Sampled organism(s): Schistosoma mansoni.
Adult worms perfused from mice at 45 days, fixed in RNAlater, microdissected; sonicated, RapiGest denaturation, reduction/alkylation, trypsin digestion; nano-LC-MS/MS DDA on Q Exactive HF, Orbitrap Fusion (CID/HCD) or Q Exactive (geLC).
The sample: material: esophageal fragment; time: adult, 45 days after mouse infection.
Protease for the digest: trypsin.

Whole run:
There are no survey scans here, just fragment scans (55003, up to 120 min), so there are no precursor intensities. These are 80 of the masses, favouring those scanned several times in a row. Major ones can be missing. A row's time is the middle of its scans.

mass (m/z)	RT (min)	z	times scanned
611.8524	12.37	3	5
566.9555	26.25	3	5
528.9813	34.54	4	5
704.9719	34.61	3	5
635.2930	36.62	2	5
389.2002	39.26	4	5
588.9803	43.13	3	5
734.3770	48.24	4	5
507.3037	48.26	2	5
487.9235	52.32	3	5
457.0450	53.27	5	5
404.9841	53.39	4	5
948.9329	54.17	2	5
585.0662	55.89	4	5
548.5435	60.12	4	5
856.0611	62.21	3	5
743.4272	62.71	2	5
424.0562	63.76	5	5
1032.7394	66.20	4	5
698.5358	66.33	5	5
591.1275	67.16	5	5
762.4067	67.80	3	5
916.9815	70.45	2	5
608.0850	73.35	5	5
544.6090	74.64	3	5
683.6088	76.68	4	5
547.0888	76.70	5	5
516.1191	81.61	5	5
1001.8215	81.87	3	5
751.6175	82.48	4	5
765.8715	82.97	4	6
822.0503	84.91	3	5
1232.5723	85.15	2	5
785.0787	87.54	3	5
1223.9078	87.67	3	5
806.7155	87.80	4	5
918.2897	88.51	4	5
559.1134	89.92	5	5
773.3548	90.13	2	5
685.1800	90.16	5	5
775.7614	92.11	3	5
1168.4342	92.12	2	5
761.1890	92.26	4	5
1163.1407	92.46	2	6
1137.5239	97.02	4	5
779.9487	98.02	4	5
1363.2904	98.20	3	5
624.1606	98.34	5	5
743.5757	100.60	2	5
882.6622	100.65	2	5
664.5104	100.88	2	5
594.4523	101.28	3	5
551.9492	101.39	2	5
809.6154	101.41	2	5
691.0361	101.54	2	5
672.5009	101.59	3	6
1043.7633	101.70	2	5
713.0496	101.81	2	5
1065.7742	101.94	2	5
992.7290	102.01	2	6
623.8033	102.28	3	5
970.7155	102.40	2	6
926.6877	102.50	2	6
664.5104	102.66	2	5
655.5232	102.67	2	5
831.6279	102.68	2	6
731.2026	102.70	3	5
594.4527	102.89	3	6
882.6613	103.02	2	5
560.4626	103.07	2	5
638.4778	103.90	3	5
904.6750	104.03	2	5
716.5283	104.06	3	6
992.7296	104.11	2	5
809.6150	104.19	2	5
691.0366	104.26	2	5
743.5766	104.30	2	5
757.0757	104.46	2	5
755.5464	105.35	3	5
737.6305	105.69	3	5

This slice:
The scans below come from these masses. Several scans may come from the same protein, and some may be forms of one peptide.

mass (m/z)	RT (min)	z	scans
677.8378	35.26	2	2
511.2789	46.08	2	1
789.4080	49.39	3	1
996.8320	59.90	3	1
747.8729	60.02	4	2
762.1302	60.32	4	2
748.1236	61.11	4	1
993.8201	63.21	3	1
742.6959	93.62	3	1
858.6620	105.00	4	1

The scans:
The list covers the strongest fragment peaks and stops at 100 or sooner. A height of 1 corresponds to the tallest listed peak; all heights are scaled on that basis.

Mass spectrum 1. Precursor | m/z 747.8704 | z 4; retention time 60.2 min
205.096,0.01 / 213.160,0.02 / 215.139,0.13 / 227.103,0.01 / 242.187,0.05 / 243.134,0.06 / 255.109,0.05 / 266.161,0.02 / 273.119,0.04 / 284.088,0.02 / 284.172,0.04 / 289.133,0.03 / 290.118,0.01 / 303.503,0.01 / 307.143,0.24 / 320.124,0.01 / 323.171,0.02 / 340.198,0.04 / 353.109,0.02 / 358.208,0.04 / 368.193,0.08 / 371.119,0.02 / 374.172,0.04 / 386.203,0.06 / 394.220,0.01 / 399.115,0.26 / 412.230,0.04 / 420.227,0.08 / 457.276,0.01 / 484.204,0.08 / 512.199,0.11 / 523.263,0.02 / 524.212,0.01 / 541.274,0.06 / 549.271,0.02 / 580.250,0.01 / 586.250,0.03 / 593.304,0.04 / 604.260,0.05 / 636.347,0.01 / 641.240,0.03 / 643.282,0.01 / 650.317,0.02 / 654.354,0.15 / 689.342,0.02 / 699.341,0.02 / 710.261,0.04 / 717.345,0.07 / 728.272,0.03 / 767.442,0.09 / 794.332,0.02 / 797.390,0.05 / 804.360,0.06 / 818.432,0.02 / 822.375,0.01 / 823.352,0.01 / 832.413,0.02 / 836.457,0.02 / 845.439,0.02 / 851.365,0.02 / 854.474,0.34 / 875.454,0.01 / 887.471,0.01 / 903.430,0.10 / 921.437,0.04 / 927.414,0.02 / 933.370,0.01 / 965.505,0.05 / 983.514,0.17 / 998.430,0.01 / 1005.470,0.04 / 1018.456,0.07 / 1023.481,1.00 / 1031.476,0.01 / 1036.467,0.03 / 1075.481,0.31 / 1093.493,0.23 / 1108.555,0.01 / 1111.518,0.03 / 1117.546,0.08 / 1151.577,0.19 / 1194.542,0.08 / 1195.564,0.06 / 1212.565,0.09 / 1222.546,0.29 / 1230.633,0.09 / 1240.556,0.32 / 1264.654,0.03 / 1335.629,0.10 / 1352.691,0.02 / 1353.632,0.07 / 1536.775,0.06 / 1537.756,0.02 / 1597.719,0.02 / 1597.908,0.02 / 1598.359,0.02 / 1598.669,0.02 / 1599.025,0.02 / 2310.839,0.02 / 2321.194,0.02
Fragment ions:
- y2, 307.143
- y3, 420.227
- y4, 549.271
- y5, 650.317
- y6, 797.390
- y8, 1023.481
- y9, 1151.577
- y10, 1264.654
- y14, 1536.775
- y15++, 818.432
- b2, 243.134
- b7, 822.375
- b8, 921.437
- b9, 1036.467
- b10, 1093.493
- b11, 1240.556
- b12, 1353.632
- b19++, 983.514
- y2-H2O, 289.133
- y2-NH3, 290.118
- y8-H2O, 1005.470
- b6-H2O, 689.342
- b7-H2O, 804.360
- b8-H2O, 903.430
- b9-H2O, 1018.456
- b10-H2O, 1075.481
- b11-H2O, 1222.546
- b12-H2O, 1335.629
- a2, 215.139
- a11, 1212.565
- internal-GF, 205.096
- internal-LV, 213.160
- internal-PE, 227.103
- internal-LK, 242.187
- internal-GGAS, 273.119
- internal-DGF, 320.124
- internal-PEF, 374.172
- internal-PEFTE, 604.260
- internal-PEFTEI, 717.345
Candidates, best first: {"ELAQQHDVDGFLVGGASLKPEFTEIC(+57.02)K": "fairly high"}

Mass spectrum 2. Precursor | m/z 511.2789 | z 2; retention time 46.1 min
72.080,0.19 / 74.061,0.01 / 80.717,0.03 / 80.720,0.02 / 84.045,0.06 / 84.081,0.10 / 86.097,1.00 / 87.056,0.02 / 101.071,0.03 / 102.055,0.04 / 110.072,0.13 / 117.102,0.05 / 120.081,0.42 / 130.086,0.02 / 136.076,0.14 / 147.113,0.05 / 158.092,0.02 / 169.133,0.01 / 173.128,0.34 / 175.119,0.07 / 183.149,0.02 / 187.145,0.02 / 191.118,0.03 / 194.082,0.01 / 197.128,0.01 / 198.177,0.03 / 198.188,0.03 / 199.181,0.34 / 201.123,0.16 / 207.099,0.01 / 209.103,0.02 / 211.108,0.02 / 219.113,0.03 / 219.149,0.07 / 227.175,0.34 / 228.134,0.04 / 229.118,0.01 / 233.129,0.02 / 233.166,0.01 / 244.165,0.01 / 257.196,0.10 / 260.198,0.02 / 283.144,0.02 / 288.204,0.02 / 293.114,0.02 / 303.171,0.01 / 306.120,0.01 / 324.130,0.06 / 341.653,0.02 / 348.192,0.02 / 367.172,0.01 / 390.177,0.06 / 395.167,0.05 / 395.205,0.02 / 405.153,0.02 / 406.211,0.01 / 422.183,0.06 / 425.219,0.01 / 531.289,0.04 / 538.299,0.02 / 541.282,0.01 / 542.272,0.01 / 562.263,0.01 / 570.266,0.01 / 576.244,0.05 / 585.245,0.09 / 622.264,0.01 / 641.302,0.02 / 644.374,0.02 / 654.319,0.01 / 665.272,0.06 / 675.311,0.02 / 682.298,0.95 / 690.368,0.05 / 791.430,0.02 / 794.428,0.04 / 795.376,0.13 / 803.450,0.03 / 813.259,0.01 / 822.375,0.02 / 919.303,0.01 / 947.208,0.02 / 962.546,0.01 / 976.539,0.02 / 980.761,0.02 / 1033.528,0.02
Fragment ions:
- y1, 175.119
- y3, 422.183
- y4, 585.245
- y5, 682.298
- y5++, 341.653
- y6, 795.376
- b2, 227.175
- y1-NH3, 158.092
- y3-NH3, 405.153
- y5-NH3, 665.272
- a2, 199.181
- L/I immonium, 86.097
- Y immonium, 136.076
Candidates, best first: {"LLIPYSC(+57.02)R": "high"}

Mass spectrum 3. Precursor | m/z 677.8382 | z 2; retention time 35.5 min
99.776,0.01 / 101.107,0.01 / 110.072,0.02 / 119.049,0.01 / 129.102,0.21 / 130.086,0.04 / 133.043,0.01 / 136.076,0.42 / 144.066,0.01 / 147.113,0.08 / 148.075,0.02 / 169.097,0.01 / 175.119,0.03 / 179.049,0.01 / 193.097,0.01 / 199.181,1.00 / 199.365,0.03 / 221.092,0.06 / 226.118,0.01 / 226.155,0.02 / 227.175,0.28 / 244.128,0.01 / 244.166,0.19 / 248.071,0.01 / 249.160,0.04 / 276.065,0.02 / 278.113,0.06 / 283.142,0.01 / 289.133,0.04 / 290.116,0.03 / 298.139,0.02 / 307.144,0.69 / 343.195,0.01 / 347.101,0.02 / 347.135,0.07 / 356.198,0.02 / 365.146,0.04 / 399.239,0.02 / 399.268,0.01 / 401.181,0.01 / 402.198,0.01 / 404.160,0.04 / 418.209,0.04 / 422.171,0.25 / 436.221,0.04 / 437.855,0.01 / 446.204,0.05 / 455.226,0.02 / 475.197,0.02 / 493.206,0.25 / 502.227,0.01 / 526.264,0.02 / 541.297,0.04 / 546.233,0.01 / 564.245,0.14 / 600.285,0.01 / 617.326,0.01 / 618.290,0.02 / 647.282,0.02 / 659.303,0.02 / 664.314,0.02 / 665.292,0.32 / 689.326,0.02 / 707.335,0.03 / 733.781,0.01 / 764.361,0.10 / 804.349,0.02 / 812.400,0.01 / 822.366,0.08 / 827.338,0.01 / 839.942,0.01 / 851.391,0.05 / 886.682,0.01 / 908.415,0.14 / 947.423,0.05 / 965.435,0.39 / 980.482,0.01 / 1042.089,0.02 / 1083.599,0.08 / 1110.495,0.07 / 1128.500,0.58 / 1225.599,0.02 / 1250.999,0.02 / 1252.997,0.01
Fragment ions:
- y1, 147.113
- y2, 307.144
- y3, 422.171
- y4, 493.206
- y5, 564.245
- y6, 665.292
- y7, 764.361
- y8, 851.391
- y9, 908.415
- y10, 965.435
- y11, 1128.500
- b2, 227.175
- y1-H2O, 129.102
- y1-NH3, 130.086
- y2-H2O, 289.133
- y2-NH3, 290.116
- y3-H2O, 404.160
- y4-H2O, 475.197
- y6-H2O, 647.282
- y10-H2O, 947.423
- y11-H2O, 1110.495
- a2, 199.181
- internal-YG-CO, 193.097
- internal-YG, 221.092
- internal-GSV-H2O, 226.118
- internal-GSV, 244.128
- internal-N(+0.98)C(+57.02)-CO, 248.071
- internal-N(+0.98)C(+57.02), 276.065
- internal-YGG, 278.113
- internal-VTAA, 343.195
- internal-AN(+0.98)C(+57.02), 347.101
- internal-YGGS, 365.146
- K immonium, 101.107
- C(cam) immonium, 133.043
- Y immonium, 136.076
Candidates, best first: {"IIYGGSVTAAN(+0.98)C(+57.02)K": "high"}

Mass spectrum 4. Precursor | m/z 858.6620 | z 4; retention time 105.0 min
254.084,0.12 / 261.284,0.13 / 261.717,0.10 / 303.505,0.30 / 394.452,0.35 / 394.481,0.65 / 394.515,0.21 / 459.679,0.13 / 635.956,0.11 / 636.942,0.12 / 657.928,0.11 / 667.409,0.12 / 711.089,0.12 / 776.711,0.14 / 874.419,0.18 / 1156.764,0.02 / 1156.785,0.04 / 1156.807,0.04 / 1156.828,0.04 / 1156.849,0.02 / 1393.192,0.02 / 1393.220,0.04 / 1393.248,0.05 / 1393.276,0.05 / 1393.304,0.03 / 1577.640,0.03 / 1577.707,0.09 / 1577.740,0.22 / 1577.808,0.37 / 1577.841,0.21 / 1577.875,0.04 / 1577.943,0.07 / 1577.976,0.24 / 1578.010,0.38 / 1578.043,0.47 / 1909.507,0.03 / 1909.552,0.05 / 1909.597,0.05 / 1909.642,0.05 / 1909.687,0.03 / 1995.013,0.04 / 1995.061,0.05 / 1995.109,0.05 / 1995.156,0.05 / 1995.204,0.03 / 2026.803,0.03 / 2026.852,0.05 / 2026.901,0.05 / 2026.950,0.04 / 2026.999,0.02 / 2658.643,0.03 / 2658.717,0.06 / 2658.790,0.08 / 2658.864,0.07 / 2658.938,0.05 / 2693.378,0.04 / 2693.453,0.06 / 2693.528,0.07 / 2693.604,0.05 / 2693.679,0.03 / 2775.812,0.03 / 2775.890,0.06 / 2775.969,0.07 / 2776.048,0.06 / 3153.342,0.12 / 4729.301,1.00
Fragment ions: no assignments
Candidates, best first: unidentified

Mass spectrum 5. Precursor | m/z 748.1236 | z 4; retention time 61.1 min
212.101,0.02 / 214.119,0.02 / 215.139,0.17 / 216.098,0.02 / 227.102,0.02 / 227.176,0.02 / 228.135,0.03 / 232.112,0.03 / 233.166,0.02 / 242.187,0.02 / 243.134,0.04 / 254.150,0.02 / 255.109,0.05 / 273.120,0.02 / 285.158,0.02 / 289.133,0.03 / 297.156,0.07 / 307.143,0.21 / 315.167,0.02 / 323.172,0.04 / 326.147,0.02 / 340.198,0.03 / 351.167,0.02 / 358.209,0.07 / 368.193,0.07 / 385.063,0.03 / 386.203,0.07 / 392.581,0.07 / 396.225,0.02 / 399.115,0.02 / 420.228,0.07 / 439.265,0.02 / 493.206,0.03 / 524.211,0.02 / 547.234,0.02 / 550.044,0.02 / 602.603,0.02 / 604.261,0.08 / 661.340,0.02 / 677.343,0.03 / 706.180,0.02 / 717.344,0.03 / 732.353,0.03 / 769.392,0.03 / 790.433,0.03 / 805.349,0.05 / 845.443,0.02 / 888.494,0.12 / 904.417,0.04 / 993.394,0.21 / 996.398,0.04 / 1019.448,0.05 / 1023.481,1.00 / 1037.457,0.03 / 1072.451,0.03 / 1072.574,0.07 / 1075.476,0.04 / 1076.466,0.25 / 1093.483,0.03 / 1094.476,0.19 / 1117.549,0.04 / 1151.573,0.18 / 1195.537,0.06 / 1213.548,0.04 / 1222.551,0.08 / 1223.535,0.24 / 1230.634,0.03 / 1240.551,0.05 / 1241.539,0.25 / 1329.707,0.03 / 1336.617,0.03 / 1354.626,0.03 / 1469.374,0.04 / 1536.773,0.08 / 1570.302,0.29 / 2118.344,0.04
Fragment ions:
- y2, 307.143
- y3, 420.228
- y8, 1023.481
- y9, 1151.573
- y14, 1536.773
- b2, 243.134
- b9, 1037.457
- b10, 1094.476
- b11, 1241.539
- b12, 1354.626
- y2-H2O, 289.133
- b7-H2O, 805.349
- b8-H2O, 904.417
- b9-H2O, 1019.448
- b10-H2O, 1076.466
- b11-H2O, 1223.535
- b12-H2O, 1336.617
- a2, 215.139
- a11, 1213.548
- internal-VGG, 214.119
- internal-GAS, 216.098
- internal-PE, 227.102
- internal-LK, 242.187
- internal-GGAS, 273.120
- internal-VGGA, 285.158
- internal-PEFTE, 604.261
- internal-PEFTEI, 717.344
Candidates, best first: {"ELAQQ(+0.98)HDVDGFLVGGASLKPEFTEIC(+57.02)K": "low", "ELAQ(+0.98)QHDVDGFLVGGASLKPEFTEIC(+57.02)K": "low"}
The site of the modification is ambiguous.

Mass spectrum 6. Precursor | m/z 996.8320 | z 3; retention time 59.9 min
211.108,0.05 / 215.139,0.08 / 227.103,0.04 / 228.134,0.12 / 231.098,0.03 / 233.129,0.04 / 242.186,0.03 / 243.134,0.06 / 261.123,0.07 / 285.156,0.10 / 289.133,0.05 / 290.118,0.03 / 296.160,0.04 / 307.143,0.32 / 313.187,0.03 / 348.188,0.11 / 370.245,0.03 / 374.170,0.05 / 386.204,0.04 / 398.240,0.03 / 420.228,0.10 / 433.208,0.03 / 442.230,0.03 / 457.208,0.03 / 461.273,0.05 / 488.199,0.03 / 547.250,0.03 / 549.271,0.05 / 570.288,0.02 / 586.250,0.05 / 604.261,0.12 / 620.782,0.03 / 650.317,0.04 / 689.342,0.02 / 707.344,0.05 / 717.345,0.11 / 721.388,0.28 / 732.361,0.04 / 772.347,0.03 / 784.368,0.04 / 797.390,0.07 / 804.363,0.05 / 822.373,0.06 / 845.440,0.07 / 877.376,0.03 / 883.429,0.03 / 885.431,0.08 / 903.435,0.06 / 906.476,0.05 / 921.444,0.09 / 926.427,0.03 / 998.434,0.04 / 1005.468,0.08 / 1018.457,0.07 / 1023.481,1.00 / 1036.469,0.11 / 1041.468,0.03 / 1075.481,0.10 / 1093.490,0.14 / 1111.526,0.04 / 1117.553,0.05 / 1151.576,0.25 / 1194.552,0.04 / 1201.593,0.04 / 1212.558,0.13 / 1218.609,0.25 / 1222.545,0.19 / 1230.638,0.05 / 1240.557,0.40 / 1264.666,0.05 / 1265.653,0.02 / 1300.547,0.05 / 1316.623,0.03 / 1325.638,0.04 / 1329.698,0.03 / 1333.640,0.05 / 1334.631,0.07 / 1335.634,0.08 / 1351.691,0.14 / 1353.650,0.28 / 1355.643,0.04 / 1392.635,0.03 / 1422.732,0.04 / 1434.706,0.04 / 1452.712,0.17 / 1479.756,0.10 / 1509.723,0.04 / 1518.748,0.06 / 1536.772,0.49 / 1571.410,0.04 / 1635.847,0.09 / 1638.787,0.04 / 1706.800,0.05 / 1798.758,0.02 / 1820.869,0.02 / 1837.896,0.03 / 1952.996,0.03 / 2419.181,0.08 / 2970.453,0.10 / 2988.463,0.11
Same neutral mass as scan 1, at another charge and at about the same time. Recurring here: scan 1's y3, y4, y5, y6, y8, y9, y10 and y14.
Fragment ions:
- y2, 307.143
- y3, 420.228
- y4, 549.271
- y5, 650.317
- y6, 797.390
- y7, 926.427
- y8, 1023.481
- y9, 1151.576
- y10, 1264.666
- y11, 1351.691
- y12, 1422.732
- y13, 1479.756
- y14, 1536.772
- y15, 1635.847
- y18, 1952.996
- y22, 2419.181
- b2, 243.134
- b4, 442.230
- b5, 570.288
- b6, 707.344
- b7, 822.373
- b8, 921.444
- b9, 1036.469
- b10, 1093.490
- b10++, 547.250
- b11, 1240.557
- b11++, 620.782
- b12, 1353.650
- b13, 1452.712
- b14, 1509.723
- b18, 1837.896
- y2-H2O, 289.133
- y2-NH3, 290.118
- y8-H2O, 1005.468
- y14-H2O, 1518.748
- y22-NH3++, 1201.593
- b3-H2O, 296.160
- b6-H2O, 689.342
- b7-H2O, 804.363
- b8-H2O, 903.435
- b9-H2O, 1018.457
- b10-H2O, 1075.481
- b11-H2O, 1222.545
- b12-H2O, 1335.634
- b13-H2O, 1434.706
- b17-H2O, 1706.800
- b18-NH3, 1820.869
- a2, 215.139
- a11, 1212.558
- precursor, 2988.463
- internal-PE, 227.103
- internal-TE, 231.098
- internal-LK, 242.186
- internal-VGGA, 285.156
- internal-LAQ, 313.187
- internal-PEF, 374.170
- internal-DGFL, 433.208
- internal-PEFTE, 604.261
- internal-PEFTEI, 717.345
Candidates, best first: {"ELAQQHDVDGFLVGGASLKPEFTEIC(+57.02)K": "high"}

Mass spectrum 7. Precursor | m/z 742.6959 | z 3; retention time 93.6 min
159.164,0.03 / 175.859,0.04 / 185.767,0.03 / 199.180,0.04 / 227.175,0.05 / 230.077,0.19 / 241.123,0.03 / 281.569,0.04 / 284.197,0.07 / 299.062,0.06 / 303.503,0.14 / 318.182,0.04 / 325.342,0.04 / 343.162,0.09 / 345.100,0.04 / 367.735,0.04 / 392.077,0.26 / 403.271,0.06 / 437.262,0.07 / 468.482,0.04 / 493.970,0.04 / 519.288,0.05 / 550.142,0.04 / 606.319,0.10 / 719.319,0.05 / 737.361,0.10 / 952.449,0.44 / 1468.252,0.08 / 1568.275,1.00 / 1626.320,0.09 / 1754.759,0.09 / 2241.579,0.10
Fragment ions:
- y5, 519.288
- y6, 606.319
- y7, 737.361
- y9, 952.449
- b2, 230.077
- b3, 343.162
Candidates, best first: {"DNLLEDSFQLVSQMSSSGLR": "fairly high"}

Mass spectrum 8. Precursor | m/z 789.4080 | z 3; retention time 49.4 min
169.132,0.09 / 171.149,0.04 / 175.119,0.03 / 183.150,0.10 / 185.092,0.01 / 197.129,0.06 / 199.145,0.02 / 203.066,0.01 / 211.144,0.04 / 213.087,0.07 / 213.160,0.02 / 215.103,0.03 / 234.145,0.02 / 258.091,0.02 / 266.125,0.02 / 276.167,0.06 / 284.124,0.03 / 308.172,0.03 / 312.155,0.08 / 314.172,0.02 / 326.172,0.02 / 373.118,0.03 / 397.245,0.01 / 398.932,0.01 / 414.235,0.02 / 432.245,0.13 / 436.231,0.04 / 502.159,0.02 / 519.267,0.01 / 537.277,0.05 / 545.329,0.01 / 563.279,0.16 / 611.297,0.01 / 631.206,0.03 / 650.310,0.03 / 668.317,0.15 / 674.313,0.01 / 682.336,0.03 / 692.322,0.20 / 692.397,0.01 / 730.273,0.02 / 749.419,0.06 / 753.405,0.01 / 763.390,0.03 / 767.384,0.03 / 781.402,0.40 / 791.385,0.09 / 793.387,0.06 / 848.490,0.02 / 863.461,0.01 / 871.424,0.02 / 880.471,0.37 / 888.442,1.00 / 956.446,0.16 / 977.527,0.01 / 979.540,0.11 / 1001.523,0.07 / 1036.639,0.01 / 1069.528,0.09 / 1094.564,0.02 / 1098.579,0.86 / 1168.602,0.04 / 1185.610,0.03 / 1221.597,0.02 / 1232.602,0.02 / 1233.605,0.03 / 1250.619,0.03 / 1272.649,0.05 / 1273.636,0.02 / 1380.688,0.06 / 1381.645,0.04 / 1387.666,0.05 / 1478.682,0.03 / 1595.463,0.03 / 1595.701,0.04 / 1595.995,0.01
Fragment ions:
- y1, 175.119
- y2, 276.167
- y5, 563.279
- y6, 692.322
- y7, 791.385
- y8, 888.442
- y9, 1001.523
- y10, 1098.579
- y11, 1185.610
- y12, 1272.649
- y13, 1387.666
- b3, 308.172
- b4, 436.231
- b5, 537.277
- b6, 668.317
- b7, 781.402
- b8, 880.471
- b9, 979.540
- b10, 1094.564
- y6-H2O, 674.313
- y8-NH3, 871.424
- b5-H2O, 519.267
- b6-H2O, 650.310
- b7-H2O, 763.390
- b12-H2O, 1250.619
- a7, 753.405
- internal-PV-CO, 169.132
- internal-PL-CO, 183.150
- internal-SP, 185.092
- internal-PV, 197.129
- internal-DS, 203.066
- internal-PL, 211.144
- internal-IV, 213.160
- internal-VD, 215.103
- internal-HQ, 266.125
- internal-VVD, 314.172
- internal-PVE, 326.172
Candidates, best first: {"VAHQTMIVVDSSPLPVEGTETR": "high"}
Likely also present: VVPDVIYTQPYER, 2+, precursor 789.91. Ions: b2 199.145, y6 793.387, y7 956.446, y8 1069.528, y9 1168.602, y11 1380.688

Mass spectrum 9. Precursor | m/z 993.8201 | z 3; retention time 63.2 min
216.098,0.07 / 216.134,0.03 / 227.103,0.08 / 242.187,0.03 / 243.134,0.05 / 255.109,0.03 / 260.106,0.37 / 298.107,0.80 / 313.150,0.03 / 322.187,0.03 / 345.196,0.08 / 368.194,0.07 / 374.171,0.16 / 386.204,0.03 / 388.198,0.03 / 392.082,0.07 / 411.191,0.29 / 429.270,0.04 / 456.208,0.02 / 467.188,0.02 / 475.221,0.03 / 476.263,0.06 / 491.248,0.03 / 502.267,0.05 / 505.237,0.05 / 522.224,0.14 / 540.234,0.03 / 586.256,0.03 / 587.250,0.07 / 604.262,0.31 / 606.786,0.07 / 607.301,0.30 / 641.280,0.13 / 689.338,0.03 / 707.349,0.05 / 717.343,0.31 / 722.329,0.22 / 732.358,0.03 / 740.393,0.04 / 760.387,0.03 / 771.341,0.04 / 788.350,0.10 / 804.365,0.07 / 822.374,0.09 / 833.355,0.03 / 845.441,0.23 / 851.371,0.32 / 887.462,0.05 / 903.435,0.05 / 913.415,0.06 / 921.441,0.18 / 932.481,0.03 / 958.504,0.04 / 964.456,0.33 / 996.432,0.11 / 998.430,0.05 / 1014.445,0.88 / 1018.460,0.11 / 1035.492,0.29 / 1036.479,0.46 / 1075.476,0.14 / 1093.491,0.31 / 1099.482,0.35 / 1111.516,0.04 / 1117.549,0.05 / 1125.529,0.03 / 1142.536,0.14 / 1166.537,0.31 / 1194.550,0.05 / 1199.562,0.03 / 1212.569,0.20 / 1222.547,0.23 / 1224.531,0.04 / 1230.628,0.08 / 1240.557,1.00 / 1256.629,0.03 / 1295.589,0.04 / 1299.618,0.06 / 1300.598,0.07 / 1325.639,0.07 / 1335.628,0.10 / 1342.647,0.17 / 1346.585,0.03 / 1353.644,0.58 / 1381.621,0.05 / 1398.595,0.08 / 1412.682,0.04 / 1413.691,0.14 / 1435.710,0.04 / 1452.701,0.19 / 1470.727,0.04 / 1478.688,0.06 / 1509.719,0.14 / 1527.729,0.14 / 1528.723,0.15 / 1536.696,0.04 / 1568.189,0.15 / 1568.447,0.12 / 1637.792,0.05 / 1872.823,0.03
Compared with scan 1, the neutral mass is about 9.01 Da lighter. Shared peaks include scan 1's b2, b7, b8, b9, b10, b11 and b12. Shifted by that mass: scan 1's y8 to 1014.445, y14 to 1527.729.
Fragment ions:
- y2, 298.107
- y3, 411.191
- y4, 540.234
- y5, 641.280
- y6, 788.350
- y8, 1014.445
- y9, 1142.536
- y11, 1342.647
- y12, 1413.691
- y13, 1470.727
- y14, 1527.729
- b2, 243.134
- b6, 707.349
- b7, 822.374
- b8, 921.441
- b9, 1036.479
- b10, 1093.491
- b11, 1240.557
- b12, 1353.644
- b13, 1452.701
- b16, 1637.792
- y4-H2O, 522.224
- y8-H2O, 996.432
- y11-NH3, 1325.639
- b6-H2O, 689.338
- b7-H2O, 804.365
- b8-H2O, 903.435
- b9-H2O, 1018.460
- b10-H2O, 1075.476
- b11-H2O, 1222.547
- b12-H2O, 1335.628
- a11, 1212.569
- internal-GAS, 216.098
- internal-PE, 227.103
- internal-LK, 242.187
- internal-PEF, 374.171
- internal-HDVD, 467.188
- internal-PEFT, 475.221
- internal-FTEI, 491.248
- internal-KPEF, 502.267
- internal-PEFTE, 604.262
- internal-PEFTEI, 717.343
- y14 iso1, 1528.723
Candidates, best first: {"ELAQQHDVDGFLVGGASLKPEFTEIC(+47.98)K": "low"}

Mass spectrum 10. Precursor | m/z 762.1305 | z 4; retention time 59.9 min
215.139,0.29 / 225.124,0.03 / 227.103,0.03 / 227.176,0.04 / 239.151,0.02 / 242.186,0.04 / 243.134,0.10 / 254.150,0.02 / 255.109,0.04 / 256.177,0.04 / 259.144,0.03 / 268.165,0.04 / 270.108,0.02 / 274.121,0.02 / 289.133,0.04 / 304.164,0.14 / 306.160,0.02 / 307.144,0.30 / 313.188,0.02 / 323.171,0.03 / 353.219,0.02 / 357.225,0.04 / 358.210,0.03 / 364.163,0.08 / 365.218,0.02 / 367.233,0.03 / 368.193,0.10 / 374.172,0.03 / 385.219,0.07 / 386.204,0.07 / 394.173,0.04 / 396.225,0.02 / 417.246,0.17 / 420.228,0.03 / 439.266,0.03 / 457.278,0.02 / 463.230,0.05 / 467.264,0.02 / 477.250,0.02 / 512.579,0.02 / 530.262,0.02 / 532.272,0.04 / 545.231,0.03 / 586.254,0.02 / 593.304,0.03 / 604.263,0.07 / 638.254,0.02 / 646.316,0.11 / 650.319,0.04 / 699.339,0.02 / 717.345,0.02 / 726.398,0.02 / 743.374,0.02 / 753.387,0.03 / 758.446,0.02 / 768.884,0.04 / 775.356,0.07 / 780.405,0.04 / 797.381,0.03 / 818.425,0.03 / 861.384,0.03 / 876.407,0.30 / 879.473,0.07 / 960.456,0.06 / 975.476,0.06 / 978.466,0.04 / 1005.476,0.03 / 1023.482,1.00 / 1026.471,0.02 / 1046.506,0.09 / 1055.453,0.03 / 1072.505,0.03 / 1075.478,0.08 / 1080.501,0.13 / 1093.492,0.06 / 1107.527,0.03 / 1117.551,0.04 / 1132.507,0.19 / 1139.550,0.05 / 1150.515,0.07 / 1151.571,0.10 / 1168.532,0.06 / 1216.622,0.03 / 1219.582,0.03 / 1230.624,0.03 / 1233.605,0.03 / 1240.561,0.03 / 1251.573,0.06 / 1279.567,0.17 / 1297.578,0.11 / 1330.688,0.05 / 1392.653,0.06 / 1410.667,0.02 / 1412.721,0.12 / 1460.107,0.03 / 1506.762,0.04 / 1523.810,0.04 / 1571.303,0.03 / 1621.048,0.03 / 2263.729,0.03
Against scan 6, the neutral mass is about 57.02 Da heavier. Shared peaks include that scan's b2, y2, y3, y5, y6, y8 and y9. Moved by the same mass: that scan's b8 to 978.466, b9 to 1093.492, b10 to 1150.515, b11 to 1297.578, b12 to 1410.667.
Fragment ions:
- y2, 307.144
- y3, 420.228
- y5, 650.319
- y6, 797.381
- y8, 1023.482
- y9, 1151.571
- y14++, 768.884
- y15++, 818.425
- b2, 243.134
- b8, 978.466
- b9, 1093.492
- b10, 1150.515
- b11, 1297.578
- b12, 1410.667
- y2-H2O, 289.133
- y8-H2O, 1005.476
- b2-H2O, 225.124
- b6-NH3++, 374.172
- b7-H2O, 861.384
- b8-H2O, 960.456
- b9-H2O, 1075.478
- b10-H2O, 1132.507
- b11-H2O, 1279.567
- b12-H2O, 1392.653
- a2, 215.139
- internal-PE, 227.103
- internal-LK, 242.186
- internal-IC(+57.02), 274.121
- internal-LAQ, 313.188
- internal-PEFTE, 604.263
- internal-PEFTEI, 717.345
Candidates, best first: {"ELAQQH(+57.02)DVDGFLVGGASLKPEFTEIC(+57.02)K": "medium"}

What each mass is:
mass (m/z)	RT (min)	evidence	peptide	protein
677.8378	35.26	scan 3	IIYGGSVTAAN(+0.98)C(+57.02)K	TPI
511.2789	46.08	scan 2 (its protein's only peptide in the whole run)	LLIPYSC(+57.02)R	Tetraspanin, putative (A0A3Q0KJL9) (rests on one peptide)
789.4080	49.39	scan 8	VAHQTMIVVDSSPLPVEGTETR	Jab1/MPN domain metalloenzyme (M67 family) (A0A3Q0KLT6)
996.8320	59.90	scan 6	ELAQQHDVDGFLVGGASLKPEFTEIC(+57.02)K	TPI
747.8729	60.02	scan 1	ELAQQHDVDGFLVGGASLKPEFTEIC(+57.02)K	TPI
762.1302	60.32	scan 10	ELAQQH(+57.02)DVDGFLVGGASLKPEFTEIC(+57.02)K (uncertain)	TPI, if the peptide is right
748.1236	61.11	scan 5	ELAQQ(+0.98)HDVDGFLVGGASLKPEFTEIC(+57.02)K (site uncertain)	TPI
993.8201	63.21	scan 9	ELAQQHDVDGFLVGGASLKPEFTEIC(+47.98)K (uncertain)	TPI, if the peptide is right
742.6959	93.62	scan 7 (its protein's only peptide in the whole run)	DNLLEDSFQLVSQMSSSGLR	E3 ubiquitin-protein ligase (G4VTB2) (rests on one peptide)
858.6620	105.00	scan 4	no label	-

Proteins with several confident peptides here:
- Scans 1, 3, 5 and 6: 2 peptides of Triosephosphate isomerase (TPI, P48501). These scans cover residues 210-249 of its 253 residues. Scans 9 and 10 may belong here too.